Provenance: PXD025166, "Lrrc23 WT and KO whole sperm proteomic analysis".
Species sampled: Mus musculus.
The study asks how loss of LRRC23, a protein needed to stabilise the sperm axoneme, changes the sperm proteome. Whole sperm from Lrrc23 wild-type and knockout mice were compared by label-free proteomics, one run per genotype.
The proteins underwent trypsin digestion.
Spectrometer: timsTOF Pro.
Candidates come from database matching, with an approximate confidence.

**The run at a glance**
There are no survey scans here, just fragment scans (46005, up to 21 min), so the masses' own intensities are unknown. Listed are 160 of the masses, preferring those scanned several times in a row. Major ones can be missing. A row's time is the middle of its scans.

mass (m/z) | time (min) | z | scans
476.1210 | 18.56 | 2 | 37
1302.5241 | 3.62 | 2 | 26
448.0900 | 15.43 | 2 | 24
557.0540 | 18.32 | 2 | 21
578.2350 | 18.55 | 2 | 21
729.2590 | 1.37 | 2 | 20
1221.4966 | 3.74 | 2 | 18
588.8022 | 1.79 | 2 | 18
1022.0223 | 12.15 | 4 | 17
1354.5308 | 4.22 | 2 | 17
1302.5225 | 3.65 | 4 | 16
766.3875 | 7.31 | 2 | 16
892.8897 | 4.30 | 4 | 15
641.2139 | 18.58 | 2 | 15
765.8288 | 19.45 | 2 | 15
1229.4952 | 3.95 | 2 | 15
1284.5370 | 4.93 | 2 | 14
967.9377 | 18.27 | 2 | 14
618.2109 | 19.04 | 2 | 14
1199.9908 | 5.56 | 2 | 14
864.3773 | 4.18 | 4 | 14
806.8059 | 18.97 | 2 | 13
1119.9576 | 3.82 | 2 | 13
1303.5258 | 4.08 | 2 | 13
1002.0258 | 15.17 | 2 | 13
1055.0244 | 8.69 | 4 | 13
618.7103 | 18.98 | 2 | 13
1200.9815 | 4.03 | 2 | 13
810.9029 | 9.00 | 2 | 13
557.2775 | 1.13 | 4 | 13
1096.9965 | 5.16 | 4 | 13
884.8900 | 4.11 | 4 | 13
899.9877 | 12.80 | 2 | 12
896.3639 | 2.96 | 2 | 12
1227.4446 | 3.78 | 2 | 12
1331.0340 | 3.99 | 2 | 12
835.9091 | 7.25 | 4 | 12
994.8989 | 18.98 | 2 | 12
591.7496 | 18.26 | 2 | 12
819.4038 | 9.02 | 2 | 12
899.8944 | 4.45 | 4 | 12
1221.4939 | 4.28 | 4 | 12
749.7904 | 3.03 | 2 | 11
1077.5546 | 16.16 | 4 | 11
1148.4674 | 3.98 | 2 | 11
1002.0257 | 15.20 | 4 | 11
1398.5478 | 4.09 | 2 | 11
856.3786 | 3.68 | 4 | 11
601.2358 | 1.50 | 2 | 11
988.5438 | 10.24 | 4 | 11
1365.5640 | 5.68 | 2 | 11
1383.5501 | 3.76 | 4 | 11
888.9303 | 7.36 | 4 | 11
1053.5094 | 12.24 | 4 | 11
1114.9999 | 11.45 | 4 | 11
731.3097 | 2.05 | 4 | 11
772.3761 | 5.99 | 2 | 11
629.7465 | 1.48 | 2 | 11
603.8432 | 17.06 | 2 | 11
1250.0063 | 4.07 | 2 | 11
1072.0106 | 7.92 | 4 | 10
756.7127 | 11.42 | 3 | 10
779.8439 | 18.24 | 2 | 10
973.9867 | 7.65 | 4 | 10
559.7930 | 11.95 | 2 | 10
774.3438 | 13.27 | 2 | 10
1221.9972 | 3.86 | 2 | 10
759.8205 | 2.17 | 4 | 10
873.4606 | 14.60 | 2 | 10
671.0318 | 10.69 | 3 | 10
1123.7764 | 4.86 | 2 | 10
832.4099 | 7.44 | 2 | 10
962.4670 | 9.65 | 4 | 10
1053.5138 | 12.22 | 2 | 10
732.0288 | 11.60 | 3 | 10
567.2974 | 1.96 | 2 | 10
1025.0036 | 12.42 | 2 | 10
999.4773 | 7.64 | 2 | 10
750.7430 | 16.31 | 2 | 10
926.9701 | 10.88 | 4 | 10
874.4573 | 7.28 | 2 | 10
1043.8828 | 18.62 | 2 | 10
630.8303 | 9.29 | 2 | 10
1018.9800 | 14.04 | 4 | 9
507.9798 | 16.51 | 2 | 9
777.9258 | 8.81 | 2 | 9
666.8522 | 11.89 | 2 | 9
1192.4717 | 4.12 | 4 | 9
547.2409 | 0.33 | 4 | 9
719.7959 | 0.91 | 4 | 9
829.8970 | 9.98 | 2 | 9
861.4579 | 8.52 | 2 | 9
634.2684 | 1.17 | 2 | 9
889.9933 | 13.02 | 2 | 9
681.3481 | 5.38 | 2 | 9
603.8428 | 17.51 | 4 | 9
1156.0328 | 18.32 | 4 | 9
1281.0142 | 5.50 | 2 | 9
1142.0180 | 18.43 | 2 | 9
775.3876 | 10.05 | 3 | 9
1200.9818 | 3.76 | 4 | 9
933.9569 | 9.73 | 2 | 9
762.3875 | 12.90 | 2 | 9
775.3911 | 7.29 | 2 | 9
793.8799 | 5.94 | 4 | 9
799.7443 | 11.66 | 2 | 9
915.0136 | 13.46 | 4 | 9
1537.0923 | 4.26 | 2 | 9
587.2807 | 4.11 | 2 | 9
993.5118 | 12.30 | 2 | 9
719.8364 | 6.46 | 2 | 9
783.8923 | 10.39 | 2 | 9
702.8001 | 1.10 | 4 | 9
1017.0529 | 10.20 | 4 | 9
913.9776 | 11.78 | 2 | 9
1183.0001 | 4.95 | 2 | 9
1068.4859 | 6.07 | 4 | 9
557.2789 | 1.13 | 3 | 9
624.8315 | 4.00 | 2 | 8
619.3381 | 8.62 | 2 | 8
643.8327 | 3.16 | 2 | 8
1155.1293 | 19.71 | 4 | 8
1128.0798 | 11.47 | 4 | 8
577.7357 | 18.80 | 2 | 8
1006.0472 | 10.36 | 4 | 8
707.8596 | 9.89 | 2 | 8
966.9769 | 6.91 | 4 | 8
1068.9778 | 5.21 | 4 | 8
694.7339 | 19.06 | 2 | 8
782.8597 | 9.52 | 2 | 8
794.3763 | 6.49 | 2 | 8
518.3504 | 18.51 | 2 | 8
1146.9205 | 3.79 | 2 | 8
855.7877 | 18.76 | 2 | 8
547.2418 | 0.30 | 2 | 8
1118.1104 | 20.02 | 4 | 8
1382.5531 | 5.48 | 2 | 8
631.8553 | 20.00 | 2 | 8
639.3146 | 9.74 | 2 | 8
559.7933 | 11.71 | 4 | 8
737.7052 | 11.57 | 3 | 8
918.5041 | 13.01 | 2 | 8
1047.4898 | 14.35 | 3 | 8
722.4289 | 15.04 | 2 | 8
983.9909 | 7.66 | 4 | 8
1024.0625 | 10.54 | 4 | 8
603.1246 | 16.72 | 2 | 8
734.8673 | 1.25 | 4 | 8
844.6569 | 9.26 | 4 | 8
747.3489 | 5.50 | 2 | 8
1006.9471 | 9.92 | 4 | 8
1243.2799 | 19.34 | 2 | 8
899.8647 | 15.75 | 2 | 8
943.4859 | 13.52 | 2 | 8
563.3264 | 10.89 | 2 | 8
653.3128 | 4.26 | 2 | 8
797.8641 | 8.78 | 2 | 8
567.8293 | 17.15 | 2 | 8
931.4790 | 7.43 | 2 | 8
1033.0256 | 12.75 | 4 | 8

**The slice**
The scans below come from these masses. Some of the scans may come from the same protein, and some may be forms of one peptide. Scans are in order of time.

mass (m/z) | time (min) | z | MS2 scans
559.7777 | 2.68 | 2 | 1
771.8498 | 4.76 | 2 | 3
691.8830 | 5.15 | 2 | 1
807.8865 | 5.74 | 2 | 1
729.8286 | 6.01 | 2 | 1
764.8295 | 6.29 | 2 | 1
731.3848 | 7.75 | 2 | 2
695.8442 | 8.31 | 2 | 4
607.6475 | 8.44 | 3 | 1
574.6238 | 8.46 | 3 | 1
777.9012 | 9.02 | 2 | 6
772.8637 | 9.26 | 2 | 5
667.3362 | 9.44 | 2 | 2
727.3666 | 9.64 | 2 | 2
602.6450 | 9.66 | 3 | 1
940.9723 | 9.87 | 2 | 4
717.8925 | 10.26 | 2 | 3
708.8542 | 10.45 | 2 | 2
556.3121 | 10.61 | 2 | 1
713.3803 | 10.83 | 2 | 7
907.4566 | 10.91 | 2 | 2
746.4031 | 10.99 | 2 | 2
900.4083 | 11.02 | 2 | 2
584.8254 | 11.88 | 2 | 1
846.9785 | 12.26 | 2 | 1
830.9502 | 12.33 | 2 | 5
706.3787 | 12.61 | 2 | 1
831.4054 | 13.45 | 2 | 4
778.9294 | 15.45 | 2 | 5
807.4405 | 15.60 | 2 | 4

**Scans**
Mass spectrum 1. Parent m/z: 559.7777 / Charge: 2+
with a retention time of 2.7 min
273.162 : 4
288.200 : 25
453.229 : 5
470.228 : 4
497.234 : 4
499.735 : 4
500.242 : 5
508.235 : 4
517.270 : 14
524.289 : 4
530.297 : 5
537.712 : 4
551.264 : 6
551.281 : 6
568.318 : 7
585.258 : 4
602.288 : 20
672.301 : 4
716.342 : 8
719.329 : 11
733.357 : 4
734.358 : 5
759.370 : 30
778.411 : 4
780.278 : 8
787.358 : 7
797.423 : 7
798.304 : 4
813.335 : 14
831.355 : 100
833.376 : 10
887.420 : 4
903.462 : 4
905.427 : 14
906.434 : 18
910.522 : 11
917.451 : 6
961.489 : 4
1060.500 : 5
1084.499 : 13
Annotated peaks: 288.200 = y2 | 517.270 = y4 | 719.329 = y6 | 905.427 = y8 | 602.288 = b5 | 831.355 = b7 | 500.242 = y4-NH3 | 887.420 = y8-H2O | 470.228 = b4-NH3 | 585.258 = b5-NH3 | 813.335 = b7-H2O | 273.162 = a2 | 551.264 = parent-NH3++
Matches:
  (+57.02)-RSVSDNDIR (prob. 85%)
Source protein: Transitional endoplasmic reticulum ATPase (Vcp, Q01853)

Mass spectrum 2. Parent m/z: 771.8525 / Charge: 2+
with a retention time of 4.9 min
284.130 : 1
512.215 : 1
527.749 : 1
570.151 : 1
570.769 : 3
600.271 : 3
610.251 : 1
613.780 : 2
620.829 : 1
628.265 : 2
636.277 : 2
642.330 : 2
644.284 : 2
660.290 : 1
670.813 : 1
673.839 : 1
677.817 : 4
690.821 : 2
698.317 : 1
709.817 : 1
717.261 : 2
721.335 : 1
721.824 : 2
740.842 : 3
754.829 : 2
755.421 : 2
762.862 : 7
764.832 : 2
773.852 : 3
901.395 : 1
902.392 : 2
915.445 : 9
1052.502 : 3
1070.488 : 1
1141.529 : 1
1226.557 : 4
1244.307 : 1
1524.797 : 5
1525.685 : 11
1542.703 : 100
Annotated peaks: 642.330 = y5 | 755.421 = y6 | 915.445 = y7 | 1052.502 = y8 | 1226.557 = y10 | 613.780 = y10++ | 677.817 = y11++ | 721.335 = y12++ | 628.265 = b6 | 901.395 = b8 | 636.277 = b11++ | 610.251 = b6-H2O | 600.271 = a6 | 762.862 = parent-H2O++ | 1542.703 = parent
Matches:
  TSQSSHC(+57.02)LQNQPR (prob. 99%)
Source protein: Disintegrin and metalloproteinase domain-containing protein 2 (Adam2, Q60718)

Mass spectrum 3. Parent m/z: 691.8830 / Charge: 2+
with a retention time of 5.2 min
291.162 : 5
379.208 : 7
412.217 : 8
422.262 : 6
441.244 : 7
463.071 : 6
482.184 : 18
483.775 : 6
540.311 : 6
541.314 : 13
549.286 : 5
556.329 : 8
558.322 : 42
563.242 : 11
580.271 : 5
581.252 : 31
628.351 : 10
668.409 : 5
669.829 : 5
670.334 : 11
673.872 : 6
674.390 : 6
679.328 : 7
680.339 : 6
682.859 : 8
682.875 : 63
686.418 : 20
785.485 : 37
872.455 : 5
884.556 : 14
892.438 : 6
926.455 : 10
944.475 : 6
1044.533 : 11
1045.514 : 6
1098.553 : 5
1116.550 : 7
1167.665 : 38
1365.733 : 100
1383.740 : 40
Annotated peaks: 558.322 = y6 | 686.418 = y7 | 785.485 = y8 | 540.311 = y6-H2O | 668.409 = y7-H2O | 580.271 = b6-H2O | 581.252 = b6-NH3 | 679.328 = b7-H2O | 682.875 = parent-H2O++ | 412.217 = int. PGASV
Matches:
  ESGPNLVKPGASVK (prob. 60%)
Source protein: Anti-acid phosphatase variable light chain 11 (A2MY48), if the peptide is right

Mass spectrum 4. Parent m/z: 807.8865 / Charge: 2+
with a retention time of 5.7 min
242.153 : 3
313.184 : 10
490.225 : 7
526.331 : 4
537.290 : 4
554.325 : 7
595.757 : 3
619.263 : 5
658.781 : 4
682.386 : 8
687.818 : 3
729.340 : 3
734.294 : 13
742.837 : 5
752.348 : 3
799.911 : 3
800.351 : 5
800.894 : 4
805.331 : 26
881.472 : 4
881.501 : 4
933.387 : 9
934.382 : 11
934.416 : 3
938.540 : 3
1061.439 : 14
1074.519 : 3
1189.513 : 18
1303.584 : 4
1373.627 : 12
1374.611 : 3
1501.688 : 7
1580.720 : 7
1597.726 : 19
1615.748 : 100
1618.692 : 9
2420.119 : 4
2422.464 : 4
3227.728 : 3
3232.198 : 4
Annotated peaks: 619.263 = y5 | 734.294 = y6 | 805.331 = y7 | 933.387 = y8 | 1061.439 = y9 | 1189.513 = y10 | 1373.627 = y12 | 1501.688 = y13 | 242.153 = b2 | 313.184 = b3 | 554.325 = b5 | 682.386 = b6 | 881.472 = b8 | 742.837 = y13-NH3++ | 526.331 = a5
Matches:
  IQALQQQADDAEER (prob. 75%)

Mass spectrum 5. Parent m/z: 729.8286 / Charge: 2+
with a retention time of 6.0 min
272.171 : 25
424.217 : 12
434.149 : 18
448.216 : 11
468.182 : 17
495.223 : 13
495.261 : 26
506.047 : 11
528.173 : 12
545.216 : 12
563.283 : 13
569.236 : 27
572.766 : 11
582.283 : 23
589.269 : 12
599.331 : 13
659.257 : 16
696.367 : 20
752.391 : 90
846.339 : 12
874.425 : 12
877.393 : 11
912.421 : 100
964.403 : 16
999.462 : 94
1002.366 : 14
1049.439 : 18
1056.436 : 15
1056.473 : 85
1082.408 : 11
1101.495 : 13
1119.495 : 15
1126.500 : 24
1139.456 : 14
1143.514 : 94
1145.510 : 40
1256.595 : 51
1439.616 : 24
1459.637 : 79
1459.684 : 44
Annotated peaks: 424.217 = y4 | 495.261 = y5 | 582.283 = y6 | 752.391 = y8 | 912.421 = y9 | 999.462 = y10 | 1056.473 = y11 | 1143.514 = y12 | 1256.595 = y13 | 964.403 = b10 | 1126.500 = y12-NH3
Matches:
  SDISGSC(+57.02)GISAGGYK (prob. 99%)
Source protein: Disintegrin and metalloproteinase domain-containing protein 2 (Adam2, Q60718)

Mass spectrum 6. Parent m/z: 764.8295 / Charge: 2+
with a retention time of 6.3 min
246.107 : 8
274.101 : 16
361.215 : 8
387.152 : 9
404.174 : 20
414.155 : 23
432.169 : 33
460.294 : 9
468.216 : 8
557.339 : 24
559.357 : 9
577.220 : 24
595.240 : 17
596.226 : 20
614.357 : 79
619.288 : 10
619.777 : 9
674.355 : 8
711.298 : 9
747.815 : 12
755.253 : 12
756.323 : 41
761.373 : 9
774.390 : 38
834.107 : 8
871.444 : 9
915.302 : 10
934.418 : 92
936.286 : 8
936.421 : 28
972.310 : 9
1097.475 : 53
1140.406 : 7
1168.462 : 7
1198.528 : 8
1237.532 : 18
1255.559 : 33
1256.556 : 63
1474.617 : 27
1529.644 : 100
Annotated peaks: 361.215 = y3 | 460.294 = y4 | 557.339 = y5 | 614.357 = y6 | 774.390 = y7 | 934.418 = y8 | 1097.475 = y9 | 1198.528 = y10 | 1255.559 = y11 | 274.101 = b2 | 432.169 = b4 | 595.240 = b5 | 755.253 = b6 | 915.302 = b7 | 972.310 = b8 | 1237.532 = y11-H2O | 619.777 = y11-NH3++ | 414.155 = b4-H2O | 577.220 = b5-H2O | 246.107 = a2 | 404.174 = a4 | 756.323 = parent-NH3++
Matches:
  (+57.02)-SEGTYC(+57.02)C(+57.02)GPVSVR (prob. 55%)
  SE(+57.02)GTYC(+57.02)C(+57.02)GPVSVR (prob. 15%)
Source protein: Protein-glutamine gamma-glutamyltransferase 2 (Tgm2, P21981), if the peptide is right

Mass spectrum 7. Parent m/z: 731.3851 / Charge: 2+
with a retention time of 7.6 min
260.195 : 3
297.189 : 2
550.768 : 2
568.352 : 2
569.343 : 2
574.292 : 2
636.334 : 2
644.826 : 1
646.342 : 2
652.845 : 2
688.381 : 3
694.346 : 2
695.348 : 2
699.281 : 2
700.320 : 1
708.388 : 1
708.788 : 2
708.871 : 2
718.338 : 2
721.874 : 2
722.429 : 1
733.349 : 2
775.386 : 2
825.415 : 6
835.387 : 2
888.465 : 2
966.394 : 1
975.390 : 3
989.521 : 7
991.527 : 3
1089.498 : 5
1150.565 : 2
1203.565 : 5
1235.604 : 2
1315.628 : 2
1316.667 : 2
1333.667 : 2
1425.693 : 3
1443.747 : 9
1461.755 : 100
Annotated peaks: 260.195 = y2 | 688.381 = y6 | 888.465 = y8 | 989.521 = y9 | 1333.667 = y12 | 574.292 = b5 | 1089.498 = b10 | 1461.755 = parent
Matches:
  KVNMTAEEEGLLK (prob. 80%)
Source protein: L-lactate dehydrogenase C chain (Ldhc, P00342), if the peptide is right

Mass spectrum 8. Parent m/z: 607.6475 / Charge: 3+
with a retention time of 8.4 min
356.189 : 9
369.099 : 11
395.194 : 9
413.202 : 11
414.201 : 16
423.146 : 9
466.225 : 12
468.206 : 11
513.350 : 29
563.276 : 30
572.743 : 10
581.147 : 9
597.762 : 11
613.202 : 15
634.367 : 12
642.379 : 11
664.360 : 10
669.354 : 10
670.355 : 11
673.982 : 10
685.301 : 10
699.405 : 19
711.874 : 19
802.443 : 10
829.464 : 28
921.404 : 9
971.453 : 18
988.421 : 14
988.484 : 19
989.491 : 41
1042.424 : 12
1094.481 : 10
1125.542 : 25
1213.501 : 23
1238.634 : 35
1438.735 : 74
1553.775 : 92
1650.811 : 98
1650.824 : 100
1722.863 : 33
Annotated peaks: 513.350 = y4 | 699.405 = y6 | 988.484 = y8 | 1125.542 = y9 | 563.276 = y9++ | 1238.634 = y10 | 669.354 = y11++ | 1438.735 = y12 | 1553.775 = y13 | 1650.824 = y14 | 971.453 = y8-NH3 | 466.225 = b5-H2O | 413.202 = int. PDTV
Matches:
  VAPDTVIHC(+57.02)EGEPIKR (prob. 99%)
Source protein: Transitional endoplasmic reticulum ATPase (Vcp, Q01853)

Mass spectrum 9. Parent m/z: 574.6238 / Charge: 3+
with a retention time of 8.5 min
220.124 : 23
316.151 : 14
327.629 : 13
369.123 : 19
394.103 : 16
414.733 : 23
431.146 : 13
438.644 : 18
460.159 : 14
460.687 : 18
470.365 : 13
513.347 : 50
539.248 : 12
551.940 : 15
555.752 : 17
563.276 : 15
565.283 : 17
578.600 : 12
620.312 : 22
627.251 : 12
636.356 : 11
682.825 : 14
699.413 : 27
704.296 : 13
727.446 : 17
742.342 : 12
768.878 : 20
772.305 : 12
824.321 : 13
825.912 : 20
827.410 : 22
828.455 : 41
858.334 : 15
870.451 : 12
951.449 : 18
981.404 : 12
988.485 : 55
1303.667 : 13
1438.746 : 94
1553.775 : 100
Compared with scan 8, the neutral mass is about 99.07 Da lighter. Shared peaks include scan 8's y4, y6, y8, y9++, y12 and y13.
Annotated peaks: 513.347 = y4 | 699.413 = y6 | 828.455 = y7 | 414.733 = y7++ | 988.485 = y8 | 563.276 = y9++ | 1438.746 = y12 | 1553.775 = y13 | 825.912 = y14++ | 768.878 = y13-NH3++ | 316.151 = int. DTV
Matches:
  APDTVIHC(+57.02)EGEPIKR (prob. 99%)
Source protein: Transitional endoplasmic reticulum ATPase (Vcp, Q01853)

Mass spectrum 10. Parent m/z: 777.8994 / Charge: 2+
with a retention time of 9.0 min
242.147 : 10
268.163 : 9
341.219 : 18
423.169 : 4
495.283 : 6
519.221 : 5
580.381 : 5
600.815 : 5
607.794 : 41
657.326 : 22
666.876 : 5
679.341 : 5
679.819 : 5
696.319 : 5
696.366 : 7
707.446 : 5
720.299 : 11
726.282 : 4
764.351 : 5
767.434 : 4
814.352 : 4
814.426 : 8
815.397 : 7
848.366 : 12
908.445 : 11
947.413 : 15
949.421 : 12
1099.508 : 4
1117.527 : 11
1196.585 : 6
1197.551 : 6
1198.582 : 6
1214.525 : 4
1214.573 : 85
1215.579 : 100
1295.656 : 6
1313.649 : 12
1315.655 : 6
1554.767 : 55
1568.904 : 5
Annotated peaks: 519.221 = y4 | 720.299 = y6 | 848.366 = y7 | 947.413 = y8 | 1117.527 = y10 | 1214.573 = y11 | 607.794 = y11++ | 1313.649 = y12 | 657.326 = y12++ | 242.147 = b2 | 341.219 = b3 | 495.283 = b5 | 707.446 = b7 | 1099.508 = y10-H2O | 1196.585 = y11-H2O | 1197.551 = y11-NH3 | 1295.656 = y12-H2O | 268.163 = int. PGI | 1215.579 = y11 iso1
Matches:
  (+57.02)-AIVPGIVQNSPDC(+57.02)K (prob. 75%)
Source protein: L-lactate dehydrogenase C chain (Ldhc, P00342), if the peptide is right

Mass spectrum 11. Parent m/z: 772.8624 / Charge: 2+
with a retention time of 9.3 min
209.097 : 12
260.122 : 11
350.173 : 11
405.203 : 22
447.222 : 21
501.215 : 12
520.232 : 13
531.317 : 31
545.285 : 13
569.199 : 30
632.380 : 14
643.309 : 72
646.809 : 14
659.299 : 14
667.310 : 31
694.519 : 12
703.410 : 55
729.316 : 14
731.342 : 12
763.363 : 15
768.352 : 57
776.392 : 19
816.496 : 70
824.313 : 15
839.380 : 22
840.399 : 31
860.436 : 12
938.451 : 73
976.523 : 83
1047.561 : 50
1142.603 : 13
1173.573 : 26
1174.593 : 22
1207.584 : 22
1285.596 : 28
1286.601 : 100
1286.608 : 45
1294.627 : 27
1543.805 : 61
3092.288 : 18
Annotated peaks: 531.317 = y5 | 632.380 = y6 | 703.410 = y7 | 816.496 = y8 | 976.523 = y9 | 1047.561 = y10 | 1207.584 = y11 | 1294.627 = y12 | 569.199 = b5 | 824.313 = b7-H2O
Matches:
  SYSC(+57.02)AC(+57.02)LATGSVLR (prob. 99%)
Source protein: Protein deacetylase HDAC6 (Hdac6, Q9Z2V5)

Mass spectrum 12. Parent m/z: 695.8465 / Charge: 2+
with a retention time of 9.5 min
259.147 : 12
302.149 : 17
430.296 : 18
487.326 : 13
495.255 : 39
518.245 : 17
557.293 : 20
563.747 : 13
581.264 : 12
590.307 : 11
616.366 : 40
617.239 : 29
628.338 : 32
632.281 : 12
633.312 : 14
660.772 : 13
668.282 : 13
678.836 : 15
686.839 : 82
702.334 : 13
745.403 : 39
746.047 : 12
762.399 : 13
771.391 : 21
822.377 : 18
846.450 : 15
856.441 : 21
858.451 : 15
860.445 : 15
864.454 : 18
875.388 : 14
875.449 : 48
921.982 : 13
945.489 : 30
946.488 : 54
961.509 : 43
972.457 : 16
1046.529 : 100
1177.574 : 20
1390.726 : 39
Annotated peaks: 430.296 = y4 | 616.366 = y5 | 745.403 = y6 | 945.489 = y8 | 1046.529 = y9 | 1177.574 = y10 | 856.441 = y7-H2O | 686.839 = parent-H2O++
Matches:
  VNMTAEEE(+57.02)GLLK (prob. 60%)
  VNMTAEEEGLLK(+57.02) (prob. 10%)
Source protein: L-lactate dehydrogenase C chain (Ldhc, P00342), if the peptide is right

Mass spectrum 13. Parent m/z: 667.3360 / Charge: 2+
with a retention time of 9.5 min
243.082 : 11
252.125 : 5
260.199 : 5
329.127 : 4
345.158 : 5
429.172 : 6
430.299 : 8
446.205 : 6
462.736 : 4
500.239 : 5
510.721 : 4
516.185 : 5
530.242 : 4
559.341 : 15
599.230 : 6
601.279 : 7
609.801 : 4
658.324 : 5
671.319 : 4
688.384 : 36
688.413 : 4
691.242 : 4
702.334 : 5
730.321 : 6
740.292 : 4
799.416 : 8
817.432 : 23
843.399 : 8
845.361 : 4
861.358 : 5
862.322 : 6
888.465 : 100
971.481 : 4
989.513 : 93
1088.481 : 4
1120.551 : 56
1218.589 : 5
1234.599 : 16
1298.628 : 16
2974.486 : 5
Annotated peaks: 260.199 = y2 | 430.299 = y4 | 559.341 = y5 | 688.384 = y6 | 817.432 = y7 | 888.465 = y8 | 989.513 = y9 | 1120.551 = y10 | 1234.599 = y11 | 345.158 = b3 | 446.205 = b4 | 799.416 = y7-H2O | 429.172 = b4-NH3 | 658.324 = parent-H2O++
Matches:
  VNMTAEEEGLLK (prob. 99%)
Source protein: L-lactate dehydrogenase C chain (Ldhc, P00342)

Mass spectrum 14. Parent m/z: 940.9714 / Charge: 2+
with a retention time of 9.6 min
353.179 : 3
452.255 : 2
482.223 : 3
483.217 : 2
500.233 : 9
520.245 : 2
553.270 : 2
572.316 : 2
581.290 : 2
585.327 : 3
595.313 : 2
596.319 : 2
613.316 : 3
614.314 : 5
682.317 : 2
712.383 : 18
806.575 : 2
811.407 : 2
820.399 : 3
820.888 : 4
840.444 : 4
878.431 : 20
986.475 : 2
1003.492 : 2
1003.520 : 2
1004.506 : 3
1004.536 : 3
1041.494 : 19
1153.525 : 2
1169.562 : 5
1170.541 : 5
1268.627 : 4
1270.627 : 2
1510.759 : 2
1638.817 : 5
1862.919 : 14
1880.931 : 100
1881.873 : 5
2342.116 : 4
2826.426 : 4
Annotated peaks: 553.270 = y4 | 682.317 = y5 | 878.431 = y7 | 1041.494 = y8 | 1169.562 = y9 | 1268.627 = y10 | 1510.759 = y12 | 1638.817 = y13 | 500.233 = b4 | 613.316 = b5 | 712.383 = b6 | 840.444 = b7 | 1003.520 = b8 | 811.407 = y13-NH3++ | 353.179 = b3-H2O | 482.223 = b4-H2O | 483.217 = b4-NH3 | 595.313 = b5-H2O | 986.475 = b8-NH3 | 585.327 = a5 | 1880.931 = parent
Matches:
  ELQELVQYPVEH(+57.02)PDK (prob. 45%)
  ELQELVQYPVEHPD(+57.02)K (prob. 25%)
Source protein: Transitional endoplasmic reticulum ATPase (Vcp, Q01853), if the peptide is right

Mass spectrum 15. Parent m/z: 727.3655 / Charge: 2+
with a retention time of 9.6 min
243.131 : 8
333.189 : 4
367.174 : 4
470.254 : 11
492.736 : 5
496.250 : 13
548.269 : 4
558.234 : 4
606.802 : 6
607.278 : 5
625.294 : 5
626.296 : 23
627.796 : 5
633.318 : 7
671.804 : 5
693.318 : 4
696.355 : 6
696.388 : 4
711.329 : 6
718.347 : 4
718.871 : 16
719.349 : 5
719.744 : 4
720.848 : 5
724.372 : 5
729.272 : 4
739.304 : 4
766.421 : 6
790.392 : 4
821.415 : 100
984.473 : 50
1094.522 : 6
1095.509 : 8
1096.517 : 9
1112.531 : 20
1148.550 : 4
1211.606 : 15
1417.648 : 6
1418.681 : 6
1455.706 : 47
Annotated peaks: 496.250 = y4 | 625.294 = y5 | 724.372 = y6 | 821.415 = y7 | 984.473 = y8 | 492.736 = y8++ | 1112.531 = y9 | 1211.606 = y10 | 243.131 = b2 | 470.254 = b4 | 633.318 = b5 | 548.269 = b9++ | 607.278 = y5-H2O | 1094.522 = y9-H2O | 1095.509 = y9-NH3 | 718.347 = parent-H2O++ | 1096.517 = y9-NH3 iso1
Matches:
  ELVQYPVEHPDK (prob. 99%)
Source protein: Transitional endoplasmic reticulum ATPase (Vcp, Q01853)

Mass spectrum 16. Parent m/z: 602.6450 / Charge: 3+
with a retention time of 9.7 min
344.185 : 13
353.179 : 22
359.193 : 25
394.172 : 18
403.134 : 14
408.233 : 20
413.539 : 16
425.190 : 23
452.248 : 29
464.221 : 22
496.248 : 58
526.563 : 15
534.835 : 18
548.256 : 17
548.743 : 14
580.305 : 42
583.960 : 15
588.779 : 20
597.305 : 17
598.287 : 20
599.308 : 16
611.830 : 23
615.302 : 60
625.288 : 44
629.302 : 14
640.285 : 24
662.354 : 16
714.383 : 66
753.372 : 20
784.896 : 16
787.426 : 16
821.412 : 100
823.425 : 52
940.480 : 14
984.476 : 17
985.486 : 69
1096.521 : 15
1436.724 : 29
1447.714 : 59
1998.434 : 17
Annotated peaks: 359.193 = y3 | 496.248 = y4 | 625.288 = y5 | 821.412 = y7 | 984.476 = y8 | 985.486 = b8 | 1447.714 = b12 | 548.256 = y9-NH3++ | 597.305 = y10-H2O++ | 353.179 = b3-H2O | 464.221 = b4-H2O | 452.248 = int. QE(-18.01)LV
Matches:
  ELQE(-18.01)LVQYPVEHPDK (prob. 20%)
  E(-18.01)LQELVQYPVEHPDK (prob. 10%)
Source protein: Transitional endoplasmic reticulum ATPase (Vcp, Q01853), if the peptide is right

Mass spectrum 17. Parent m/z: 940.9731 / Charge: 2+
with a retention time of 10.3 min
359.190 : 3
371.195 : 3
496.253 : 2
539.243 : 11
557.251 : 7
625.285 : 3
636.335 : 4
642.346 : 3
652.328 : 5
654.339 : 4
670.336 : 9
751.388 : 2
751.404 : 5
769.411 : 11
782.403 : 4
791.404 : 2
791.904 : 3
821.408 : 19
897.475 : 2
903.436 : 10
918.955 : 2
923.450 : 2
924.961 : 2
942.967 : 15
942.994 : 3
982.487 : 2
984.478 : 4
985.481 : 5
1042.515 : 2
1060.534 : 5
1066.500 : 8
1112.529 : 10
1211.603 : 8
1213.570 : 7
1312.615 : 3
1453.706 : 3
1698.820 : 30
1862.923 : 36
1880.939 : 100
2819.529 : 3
Annotated peaks: 359.190 = y3 | 496.253 = y4 | 625.285 = y5 | 821.408 = y7 | 984.478 = y8 | 1112.529 = y9 | 1211.603 = y10 | 1453.706 = y12 | 791.404 = y13++ | 557.251 = b4 | 670.336 = b5 | 769.411 = b6 | 897.475 = b7 | 1060.534 = b8 | 654.339 = y11-NH3++ | 782.403 = y13-H2O++ | 539.243 = b4-H2O | 652.328 = b5-H2O | 751.404 = b6-H2O | 1042.515 = b8-H2O | 642.346 = a5 | 1880.939 = parent | 791.904 = y13++ iso1
Matches:
  (+57.02)-ELQELVQYPVEHPDK (prob. 40%)
  E(+57.02)LQELVQYPVEHPDK (prob. 20%)
  ELQE(+57.02)LVQYPVEHPDK (prob. 5%)
Source protein: Transitional endoplasmic reticulum ATPase (Vcp, Q01853), if the peptide is right

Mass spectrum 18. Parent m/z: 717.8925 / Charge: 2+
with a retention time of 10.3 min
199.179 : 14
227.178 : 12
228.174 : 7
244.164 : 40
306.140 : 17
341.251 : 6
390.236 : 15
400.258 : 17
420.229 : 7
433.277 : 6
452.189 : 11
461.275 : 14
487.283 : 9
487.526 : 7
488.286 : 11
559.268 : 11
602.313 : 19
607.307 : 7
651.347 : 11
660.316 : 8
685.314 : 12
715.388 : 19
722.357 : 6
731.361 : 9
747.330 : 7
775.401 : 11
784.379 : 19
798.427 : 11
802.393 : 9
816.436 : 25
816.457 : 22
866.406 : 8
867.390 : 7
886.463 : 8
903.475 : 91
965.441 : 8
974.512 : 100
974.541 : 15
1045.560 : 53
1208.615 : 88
Annotated peaks: 244.164 = y2 | 400.258 = y4 | 487.283 = y5 | 602.313 = y6 | 715.388 = y7 | 816.436 = y8 | 903.475 = y9 | 974.512 = y10 | 1045.560 = y11 | 1208.615 = y12 | 227.178 = b2 | 390.236 = b3 | 461.275 = b4 | 798.427 = y8-H2O | 886.463 = y9-NH3 | 199.179 = a2 | 433.277 = a4
Matches:
  LIYAASTLDSGVPK (prob. 99%)
Source protein: Immunoglobulin kappa chain variable 9-124 (Igkv9-124, A0A0G2JDR3)

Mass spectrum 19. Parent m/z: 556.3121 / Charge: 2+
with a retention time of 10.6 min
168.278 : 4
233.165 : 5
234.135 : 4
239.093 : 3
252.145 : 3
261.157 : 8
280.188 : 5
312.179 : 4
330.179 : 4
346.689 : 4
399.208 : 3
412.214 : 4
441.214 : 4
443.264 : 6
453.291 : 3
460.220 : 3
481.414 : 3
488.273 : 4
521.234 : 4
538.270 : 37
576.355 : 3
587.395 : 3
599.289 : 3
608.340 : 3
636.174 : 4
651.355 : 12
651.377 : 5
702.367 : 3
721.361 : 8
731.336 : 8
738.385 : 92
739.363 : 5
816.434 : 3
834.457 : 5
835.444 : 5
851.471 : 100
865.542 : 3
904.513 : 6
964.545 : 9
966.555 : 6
Annotated peaks: 312.179 = y2 | 441.214 = y3 | 538.270 = y4 | 651.355 = y5 | 738.385 = y6 | 851.471 = y7 | 964.545 = y8 | 261.157 = b2 | 521.234 = y4-NH3 | 721.361 = y6-NH3 | 834.457 = y7-NH3 | 443.264 = b4-H2O | 233.165 = a2
Matches:
  FLLSLPEHR (prob. 99%)
Source protein: 26S proteasome non-ATPase regulatory subunit 6 (Psmd6, Q99JI4)

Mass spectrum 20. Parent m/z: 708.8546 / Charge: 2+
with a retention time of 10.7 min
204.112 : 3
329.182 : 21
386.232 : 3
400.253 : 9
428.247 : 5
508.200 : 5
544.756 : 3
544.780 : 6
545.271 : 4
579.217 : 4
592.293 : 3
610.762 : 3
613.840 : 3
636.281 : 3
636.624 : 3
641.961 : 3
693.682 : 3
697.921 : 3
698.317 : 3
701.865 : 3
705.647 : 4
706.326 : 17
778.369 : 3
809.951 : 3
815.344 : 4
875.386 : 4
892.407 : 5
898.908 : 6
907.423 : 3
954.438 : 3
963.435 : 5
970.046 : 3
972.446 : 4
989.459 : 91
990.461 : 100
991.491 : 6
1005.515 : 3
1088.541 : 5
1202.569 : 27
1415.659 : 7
Annotated peaks: 592.293 = y5 | 706.326 = y6 | 892.407 = y7 | 989.459 = y8 | 1088.541 = y9 | 544.780 = y9++ | 1202.569 = y10 | 329.182 = b3 | 428.247 = b4 | 875.386 = y7-NH3 | 972.446 = y8-NH3 | 400.253 = a4 | 990.461 = y8 iso1
Matches:
  TINVPWNQTGMR (prob. 99%)
Source protein: Protein deacetylase HDAC6 (Hdac6, Q9Z2V5)

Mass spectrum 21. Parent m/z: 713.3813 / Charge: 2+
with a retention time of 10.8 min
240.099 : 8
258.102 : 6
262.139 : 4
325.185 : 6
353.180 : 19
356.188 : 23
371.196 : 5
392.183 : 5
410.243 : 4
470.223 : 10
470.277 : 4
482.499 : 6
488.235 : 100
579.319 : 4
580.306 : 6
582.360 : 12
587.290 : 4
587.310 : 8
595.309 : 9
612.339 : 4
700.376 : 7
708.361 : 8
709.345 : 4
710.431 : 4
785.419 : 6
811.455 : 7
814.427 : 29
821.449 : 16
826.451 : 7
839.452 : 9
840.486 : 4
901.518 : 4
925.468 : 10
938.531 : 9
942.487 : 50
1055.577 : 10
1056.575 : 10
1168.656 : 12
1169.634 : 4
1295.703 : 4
Annotated peaks: 262.139 = y2 | 488.235 = y4 | 587.310 = y5 | 700.376 = y6 | 814.427 = y7 | 942.487 = y8 | 1055.577 = y9 | 1168.656 = y10 | 371.196 = b3 | 612.339 = b5 | 839.452 = b7 | 938.531 = b8 | 470.223 = y4-H2O | 925.468 = y8-NH3 | 240.099 = b2-H2O | 353.180 = b3-H2O | 595.309 = b5-NH3 | 708.361 = b6-H2O | 709.345 = b6-NH3 | 821.449 = b7-H2O | 1056.575 = y9 iso1
Matches:
  EQLIQNLVPEDK (prob. 99%)
Source protein: L-lactate dehydrogenase C chain (Ldhc, P00342)

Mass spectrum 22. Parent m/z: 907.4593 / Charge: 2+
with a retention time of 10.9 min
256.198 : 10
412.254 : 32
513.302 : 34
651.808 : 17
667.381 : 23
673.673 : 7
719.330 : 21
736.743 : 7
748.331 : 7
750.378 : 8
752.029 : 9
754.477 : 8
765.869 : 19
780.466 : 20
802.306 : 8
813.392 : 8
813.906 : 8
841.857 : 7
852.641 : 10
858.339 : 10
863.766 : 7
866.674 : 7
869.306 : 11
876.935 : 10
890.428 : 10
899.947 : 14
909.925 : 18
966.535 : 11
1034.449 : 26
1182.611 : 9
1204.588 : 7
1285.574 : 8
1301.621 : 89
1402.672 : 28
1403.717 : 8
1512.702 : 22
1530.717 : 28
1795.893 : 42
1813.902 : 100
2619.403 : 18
Annotated peaks: 719.330 = y6 | 1034.449 = y8 | 1301.621 = y11 | 1402.672 = y12 | 1530.717 = y13 | 765.869 = y13++ | 412.254 = b3 | 513.302 = b4 | 667.381 = b6 | 780.466 = b7 | 966.535 = b8 | 1182.611 = b10 | 1512.702 = y13-H2O | 813.392 = y14-H2O++ | 813.906 = y14-NH3++ | 256.198 = a2 | 1813.902 = parent
Matches:
  (+57.02)-IIQTPGLWESENQNK (prob. 75%)
Source protein: Ras-related protein Rab-18 (Rab18, P35293), if the peptide is right

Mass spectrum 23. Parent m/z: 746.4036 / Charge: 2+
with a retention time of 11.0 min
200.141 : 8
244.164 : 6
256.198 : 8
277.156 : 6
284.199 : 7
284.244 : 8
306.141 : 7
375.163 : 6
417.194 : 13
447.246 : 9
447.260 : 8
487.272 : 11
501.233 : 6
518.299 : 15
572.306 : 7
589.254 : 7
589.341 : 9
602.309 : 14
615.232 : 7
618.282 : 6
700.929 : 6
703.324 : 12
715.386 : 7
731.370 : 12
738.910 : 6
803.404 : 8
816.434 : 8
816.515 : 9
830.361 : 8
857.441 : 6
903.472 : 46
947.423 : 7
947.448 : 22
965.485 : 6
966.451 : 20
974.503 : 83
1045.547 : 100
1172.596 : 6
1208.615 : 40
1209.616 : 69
Against scan 18, the neutral mass is about 57.02 Da heavier. The peaks in common include scan 18's y2, y6, y7, y8, y9, y10, y11 and y12. Moved by the same mass: scan 18's b2 to 284.199, b3 to 447.260, b4 to 518.299.
Annotated peaks: 244.164 = y2 | 602.309 = y6 | 715.386 = y7 | 816.434 = y8 | 903.472 = y9 | 974.503 = y10 | 1045.547 = y11 | 1208.615 = y12 | 284.199 = b2 | 447.260 = b3 | 518.299 = b4 | 589.341 = b5 | 256.198 = a2 | 277.156 = int. IY | 306.141 = int. YAA | 417.194 = int. STLD
Matches:
  (+57.02)-LIYAASTLDSGVPK (prob. 60%)
Source protein: Immunoglobulin kappa chain variable 9-124 (Igkv9-124, A0A0G2JDR3), if the peptide is right

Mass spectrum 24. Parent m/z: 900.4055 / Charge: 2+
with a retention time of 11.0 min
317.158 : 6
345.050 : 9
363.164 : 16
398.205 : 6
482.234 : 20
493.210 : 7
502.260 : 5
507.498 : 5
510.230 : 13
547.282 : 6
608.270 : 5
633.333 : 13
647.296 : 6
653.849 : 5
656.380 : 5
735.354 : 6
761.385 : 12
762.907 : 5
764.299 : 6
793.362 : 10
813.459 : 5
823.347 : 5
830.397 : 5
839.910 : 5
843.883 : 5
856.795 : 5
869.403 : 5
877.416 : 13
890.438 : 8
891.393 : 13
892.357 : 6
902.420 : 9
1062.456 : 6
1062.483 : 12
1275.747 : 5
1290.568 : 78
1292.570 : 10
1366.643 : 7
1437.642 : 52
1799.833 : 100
Annotated peaks: 633.333 = y6 | 761.385 = y8 | 890.438 = y9 | 1062.483 = y11 | 1290.568 = y13 | 1437.642 = y14 | 363.164 = b3 | 510.230 = b4 | 892.357 = b8-H2O | 891.393 = parent-H2O++
Matches:
  (+57.02)-GTFFPMGDEGASSQVGR (prob. 40%)
Source protein: Protein deacetylase HDAC6 (Hdac6, Q9Z2V5), if the peptide is right

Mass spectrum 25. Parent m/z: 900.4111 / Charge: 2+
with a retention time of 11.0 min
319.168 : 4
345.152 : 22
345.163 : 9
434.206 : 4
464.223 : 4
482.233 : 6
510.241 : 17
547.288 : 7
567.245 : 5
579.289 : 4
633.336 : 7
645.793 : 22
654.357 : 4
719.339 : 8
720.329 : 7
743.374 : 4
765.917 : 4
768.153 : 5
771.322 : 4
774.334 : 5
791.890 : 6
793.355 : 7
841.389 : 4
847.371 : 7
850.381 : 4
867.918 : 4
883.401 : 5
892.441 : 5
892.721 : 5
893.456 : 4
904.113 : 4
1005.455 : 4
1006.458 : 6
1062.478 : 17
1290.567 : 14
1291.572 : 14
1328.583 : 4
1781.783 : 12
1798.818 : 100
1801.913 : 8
Annotated peaks: 633.336 = y6 | 1005.455 = y10 | 1062.478 = y11 | 1290.567 = y13 | 645.793 = y13++ | 510.241 = b4 | 743.374 = y8-H2O | 345.152 = b3-H2O | 720.329 = b6-H2O | 1291.572 = y13 iso1
Matches:
  (+57.02)-GTFFPMGDEGASSQVGR (prob. 35%)
Source protein: Protein deacetylase HDAC6 (Hdac6, Q9Z2V5), if the peptide is right

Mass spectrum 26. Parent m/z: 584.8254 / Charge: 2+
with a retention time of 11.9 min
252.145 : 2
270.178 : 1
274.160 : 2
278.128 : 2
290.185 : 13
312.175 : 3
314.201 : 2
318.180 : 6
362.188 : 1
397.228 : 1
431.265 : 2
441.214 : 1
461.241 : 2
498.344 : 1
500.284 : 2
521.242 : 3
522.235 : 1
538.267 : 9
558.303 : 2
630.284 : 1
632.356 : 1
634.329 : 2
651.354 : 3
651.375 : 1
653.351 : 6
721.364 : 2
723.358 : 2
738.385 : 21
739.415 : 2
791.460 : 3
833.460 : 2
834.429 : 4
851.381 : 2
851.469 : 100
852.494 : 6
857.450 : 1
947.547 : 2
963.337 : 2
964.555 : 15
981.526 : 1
Compared with scan 19, this peptide measures about 57.03 Da heavier. Shared peaks include scan 19's y2, y3, y4, y5, y6, y7 and y8. Shifted by that mass: scan 19's b2 to 318.180.
Annotated peaks: 312.175 = y2 | 441.214 = y3 | 538.267 = y4 | 651.354 = y5 | 738.385 = y6 | 851.469 = y7 | 964.555 = y8 | 318.180 = b2 | 431.265 = b3 | 521.242 = y4-NH3 | 634.329 = y5-NH3 | 721.364 = y6-NH3 | 833.460 = y7-H2O | 834.429 = y7-NH3 | 500.284 = b4-H2O | 290.185 = a2
Matches:
  (+57.02)-FLLSLPEHR (prob. 85%)
Source protein: 26S proteasome non-ATPase regulatory subunit 6 (Psmd6, Q99JI4)

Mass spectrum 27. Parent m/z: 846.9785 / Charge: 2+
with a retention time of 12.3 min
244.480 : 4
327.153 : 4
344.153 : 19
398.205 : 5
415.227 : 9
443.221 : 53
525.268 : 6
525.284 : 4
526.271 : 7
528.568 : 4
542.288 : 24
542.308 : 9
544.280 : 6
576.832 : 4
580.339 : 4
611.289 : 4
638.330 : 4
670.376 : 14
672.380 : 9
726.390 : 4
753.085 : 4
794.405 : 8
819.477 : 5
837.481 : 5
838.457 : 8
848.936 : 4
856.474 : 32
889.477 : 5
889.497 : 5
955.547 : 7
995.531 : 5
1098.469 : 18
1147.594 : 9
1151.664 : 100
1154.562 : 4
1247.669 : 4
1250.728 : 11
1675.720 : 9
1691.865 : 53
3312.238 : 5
Annotated peaks: 856.474 = y8 | 955.547 = y9 | 1151.664 = y11 | 1250.728 = y12 | 344.153 = b4 | 443.221 = b5 | 542.288 = b6 | 837.481 = b9 | 819.477 = b9-H2O | 415.227 = a5 | 838.457 = parent-NH3++
Matches:
  (+57.02)-GTAGVVPVVPGEVEVVK (prob. 35%)
Source protein: Mitogen-activated protein kinase 3 (Mapk3, Q63844), if the peptide is right

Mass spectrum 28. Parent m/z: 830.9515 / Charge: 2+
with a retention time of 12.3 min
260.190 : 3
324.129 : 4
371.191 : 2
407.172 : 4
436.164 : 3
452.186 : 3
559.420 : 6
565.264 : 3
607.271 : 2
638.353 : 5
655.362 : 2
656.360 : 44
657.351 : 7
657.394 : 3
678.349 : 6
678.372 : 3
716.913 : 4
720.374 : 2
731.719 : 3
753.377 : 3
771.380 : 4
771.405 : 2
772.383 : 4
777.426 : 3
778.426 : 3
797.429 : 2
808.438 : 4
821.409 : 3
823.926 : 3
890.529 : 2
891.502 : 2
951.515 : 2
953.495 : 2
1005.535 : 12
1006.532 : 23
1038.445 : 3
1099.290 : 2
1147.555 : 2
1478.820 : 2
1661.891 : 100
Annotated peaks: 260.190 = y2 | 656.360 = y6 | 771.380 = y7 | 324.129 = b2 | 452.186 = b3 | 565.264 = b4 | 678.349 = b5 | 777.426 = b6 | 1005.535 = b8 | 638.353 = y6-H2O | 753.377 = y7-H2O | 371.191 = int. EQI | 772.383 = y7 iso1
Matches:
  (+57.02)-HEQILVLDPPSDLK (prob. 50%)
  H(+57.02)EQILVLDPPSDLK (prob. 15%)
  HE(+57.02)QILVLDPPSDLK (prob. 10%)
Source protein: Vesicle-associated membrane protein-associated protein A (Vapa, Q9WV55), if the peptide is right

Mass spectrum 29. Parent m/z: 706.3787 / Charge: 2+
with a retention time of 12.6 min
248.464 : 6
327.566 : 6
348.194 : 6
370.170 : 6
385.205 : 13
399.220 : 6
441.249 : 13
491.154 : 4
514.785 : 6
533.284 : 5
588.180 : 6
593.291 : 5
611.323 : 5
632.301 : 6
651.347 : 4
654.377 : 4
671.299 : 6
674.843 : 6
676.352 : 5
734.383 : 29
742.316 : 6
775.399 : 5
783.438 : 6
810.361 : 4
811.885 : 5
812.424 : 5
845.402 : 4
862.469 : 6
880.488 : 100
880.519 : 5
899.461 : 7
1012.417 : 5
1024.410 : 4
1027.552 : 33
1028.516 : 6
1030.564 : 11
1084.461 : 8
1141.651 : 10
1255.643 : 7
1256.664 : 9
Annotated peaks: 783.438 = y7 | 880.488 = y8 | 1027.552 = y9 | 385.205 = b3 | 845.402 = b7 | 862.469 = y8-H2O | 611.323 = b5-H2O | 399.220 = int. DIGL
Matches:
  (+57.02)-VDLFPTDIGLHK (prob. 35%)
Source protein: Protein-glutamine gamma-glutamyltransferase 2 (Tgm2, P21981), if the peptide is right

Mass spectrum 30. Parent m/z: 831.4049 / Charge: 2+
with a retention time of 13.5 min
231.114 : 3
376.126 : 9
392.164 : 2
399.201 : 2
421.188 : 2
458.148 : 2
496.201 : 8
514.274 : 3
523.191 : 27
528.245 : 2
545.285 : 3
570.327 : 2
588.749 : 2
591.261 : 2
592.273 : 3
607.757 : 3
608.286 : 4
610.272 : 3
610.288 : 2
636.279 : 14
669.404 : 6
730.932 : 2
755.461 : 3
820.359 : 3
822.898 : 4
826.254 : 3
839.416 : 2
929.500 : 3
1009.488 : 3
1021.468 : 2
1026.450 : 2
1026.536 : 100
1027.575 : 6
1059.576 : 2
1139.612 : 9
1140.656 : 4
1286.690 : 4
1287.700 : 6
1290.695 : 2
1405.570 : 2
Annotated peaks: 570.327 = y5 | 669.404 = y6 | 929.500 = y8 | 1026.536 = y9 | 1139.612 = y10 | 1286.690 = y11 | 376.126 = b3 | 523.191 = b4 | 636.279 = b5 | 608.286 = a5 | 822.898 = parent-NH3++
Matches:
  C(+57.02)SQFIPMEVINAPR (prob. 90%)
Source protein: Cytosolic 10-formyltetrahydrofolate dehydrogenase (Aldh1l1, Q8R0Y6)

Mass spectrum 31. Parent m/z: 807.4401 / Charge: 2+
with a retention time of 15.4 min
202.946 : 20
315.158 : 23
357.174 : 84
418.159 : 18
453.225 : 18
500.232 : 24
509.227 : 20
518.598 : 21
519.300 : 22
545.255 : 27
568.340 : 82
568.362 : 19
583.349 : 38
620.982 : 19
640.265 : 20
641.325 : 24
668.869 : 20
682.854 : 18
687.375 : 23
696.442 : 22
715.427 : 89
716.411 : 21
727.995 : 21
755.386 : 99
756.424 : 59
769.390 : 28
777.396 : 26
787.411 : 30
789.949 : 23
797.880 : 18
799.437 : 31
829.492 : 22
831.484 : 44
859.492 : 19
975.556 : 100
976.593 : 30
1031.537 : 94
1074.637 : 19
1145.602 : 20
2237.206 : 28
Annotated peaks: 545.255 = y4 | 755.386 = y6 | 1031.537 = y8 | 357.174 = b3 | 583.349 = b5 | 859.492 = b7 | 641.325 = y5-NH3
Matches:
  LDQLIYIPLPDE(+57.02)K (prob. 35%)
  LDQLIYIPLPD(+57.02)EK (prob. 5%)
Source protein: Transitional endoplasmic reticulum ATPase (Vcp, Q01853), if the peptide is right

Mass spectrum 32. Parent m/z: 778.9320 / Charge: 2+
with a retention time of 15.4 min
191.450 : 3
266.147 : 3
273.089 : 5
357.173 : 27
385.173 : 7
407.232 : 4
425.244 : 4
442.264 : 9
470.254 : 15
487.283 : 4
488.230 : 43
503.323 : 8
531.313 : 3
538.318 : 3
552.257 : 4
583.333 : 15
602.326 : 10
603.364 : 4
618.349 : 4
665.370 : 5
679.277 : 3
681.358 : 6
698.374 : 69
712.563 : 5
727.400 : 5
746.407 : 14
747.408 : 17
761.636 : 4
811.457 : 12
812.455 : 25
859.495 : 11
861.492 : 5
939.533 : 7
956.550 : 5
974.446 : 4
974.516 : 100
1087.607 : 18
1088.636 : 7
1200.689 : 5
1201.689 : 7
Annotated peaks: 488.230 = y4 | 698.374 = y6 | 811.457 = y7 | 974.516 = y8 | 1087.607 = y9 | 1200.689 = y10 | 357.173 = b3 | 470.254 = b4 | 746.407 = b6 | 859.495 = b7 | 956.550 = b8 | 681.358 = y6-NH3 | 939.533 = b8-NH3 | 442.264 = a4 | 503.323 = int. LIYI | 1201.689 = y10 iso1
Matches:
  LDQLIYIPLPDEK (prob. 99%)
Source protein: Transitional endoplasmic reticulum ATPase (Vcp, Q01853)

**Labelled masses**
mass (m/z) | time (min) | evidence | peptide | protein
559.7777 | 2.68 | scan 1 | (+57.02)-RSVSDNDIR | Vcp
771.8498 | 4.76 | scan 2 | TSQSSHC(+57.02)LQNQPR | Adam2
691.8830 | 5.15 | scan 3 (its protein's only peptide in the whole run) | ESGPNLVKPGASVK (uncertain) | Anti-acid phosphatase variable light chain 11 (A2MY48), if the peptide is right (rests on one peptide)
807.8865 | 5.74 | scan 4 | IQALQQQADDAEER (uncertain) | -
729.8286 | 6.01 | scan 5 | SDISGSC(+57.02)GISAGGYK | Adam2
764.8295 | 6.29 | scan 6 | (+57.02)-SEGTYC(+57.02)C(+57.02)GPVSVR (uncertain) | Tgm2, if the peptide is right
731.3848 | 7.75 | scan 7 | KVNMTAEEEGLLK (uncertain) | Ldhc, if the peptide is right
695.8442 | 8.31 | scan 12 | VNMTAEEE(+57.02)GLLK (uncertain) | Ldhc, if the peptide is right
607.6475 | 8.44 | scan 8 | VAPDTVIHC(+57.02)EGEPIKR | Vcp
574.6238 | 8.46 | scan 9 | APDTVIHC(+57.02)EGEPIKR | Vcp
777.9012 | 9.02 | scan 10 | (+57.02)-AIVPGIVQNSPDC(+57.02)K (uncertain) | Ldhc, if the peptide is right
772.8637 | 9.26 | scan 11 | SYSC(+57.02)AC(+57.02)LATGSVLR | Hdac6
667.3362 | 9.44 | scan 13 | VNMTAEEEGLLK | Ldhc
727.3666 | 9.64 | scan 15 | ELVQYPVEHPDK | Vcp
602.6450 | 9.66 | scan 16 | ELQE(-18.01)LVQYPVEHPDK (only a guess) | Vcp, if the peptide is right
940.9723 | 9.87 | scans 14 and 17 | ELQELVQYPVEH(+57.02)PDK (only a guess) | Vcp, if the peptide is right
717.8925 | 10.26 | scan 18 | LIYAASTLDSGVPK | Igkv9-124
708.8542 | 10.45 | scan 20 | TINVPWNQTGMR | Hdac6
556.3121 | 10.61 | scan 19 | FLLSLPEHR | Psmd6
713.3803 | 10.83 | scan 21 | EQLIQNLVPEDK | Ldhc
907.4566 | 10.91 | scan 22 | (+57.02)-IIQTPGLWESENQNK (uncertain) | Rab18, if the peptide is right
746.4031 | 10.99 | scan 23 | (+57.02)-LIYAASTLDSGVPK (uncertain) | Igkv9-124, if the peptide is right
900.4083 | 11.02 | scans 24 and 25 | (+57.02)-GTFFPMGDEGASSQVGR (only a guess) | Hdac6, if the peptide is right
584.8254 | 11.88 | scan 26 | (+57.02)-FLLSLPEHR | Psmd6
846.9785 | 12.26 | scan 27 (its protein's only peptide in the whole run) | (+57.02)-GTAGVVPVVPGEVEVVK (only a guess) | Mapk3, if the peptide is right (rests on one peptide)
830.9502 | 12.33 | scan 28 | (+57.02)-HEQILVLDPPSDLK (uncertain) | Vapa, if the peptide is right
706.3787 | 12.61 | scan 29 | (+57.02)-VDLFPTDIGLHK (only a guess) | Tgm2, if the peptide is right
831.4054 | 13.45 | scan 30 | C(+57.02)SQFIPMEVINAPR | Aldh1l1
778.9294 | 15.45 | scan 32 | LDQLIYIPLPDEK | Vcp
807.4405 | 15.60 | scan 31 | LDQLIYIPLPDE(+57.02)K (only a guess) | Vcp, if the peptide is right

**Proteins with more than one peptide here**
- Scans 1, 8, 9, 15 and 32: 5 peptides of Transitional endoplasmic reticulum ATPase (Vcp, Q01853). These scans cover residues 176-191, 491-502, 639-651 and 745-753 of its 806 residues. Scans 14, 16, 17 and 31 may belong here too.
- Scans 2 and 5: 2 peptides of Disintegrin and metalloproteinase domain-containing protein 2 (Adam2, Q60718). These scans cover residues 370-382 and 522-536 of its 735 residues.
- Scans 11 and 20: 2 peptides of Protein deacetylase HDAC6 (Hdac6, Q9Z2V5). These scans cover residues 179-192 and 303-314 of its 1149 residues. Scans 24 and 25 may belong here too.
- Scans 13 and 21: 2 peptides of L-lactate dehydrogenase C chain (Ldhc, P00342). These scans cover residues 6-17 and 306-317 of its 332 residues. Scans 7, 10 and 12 may belong here too.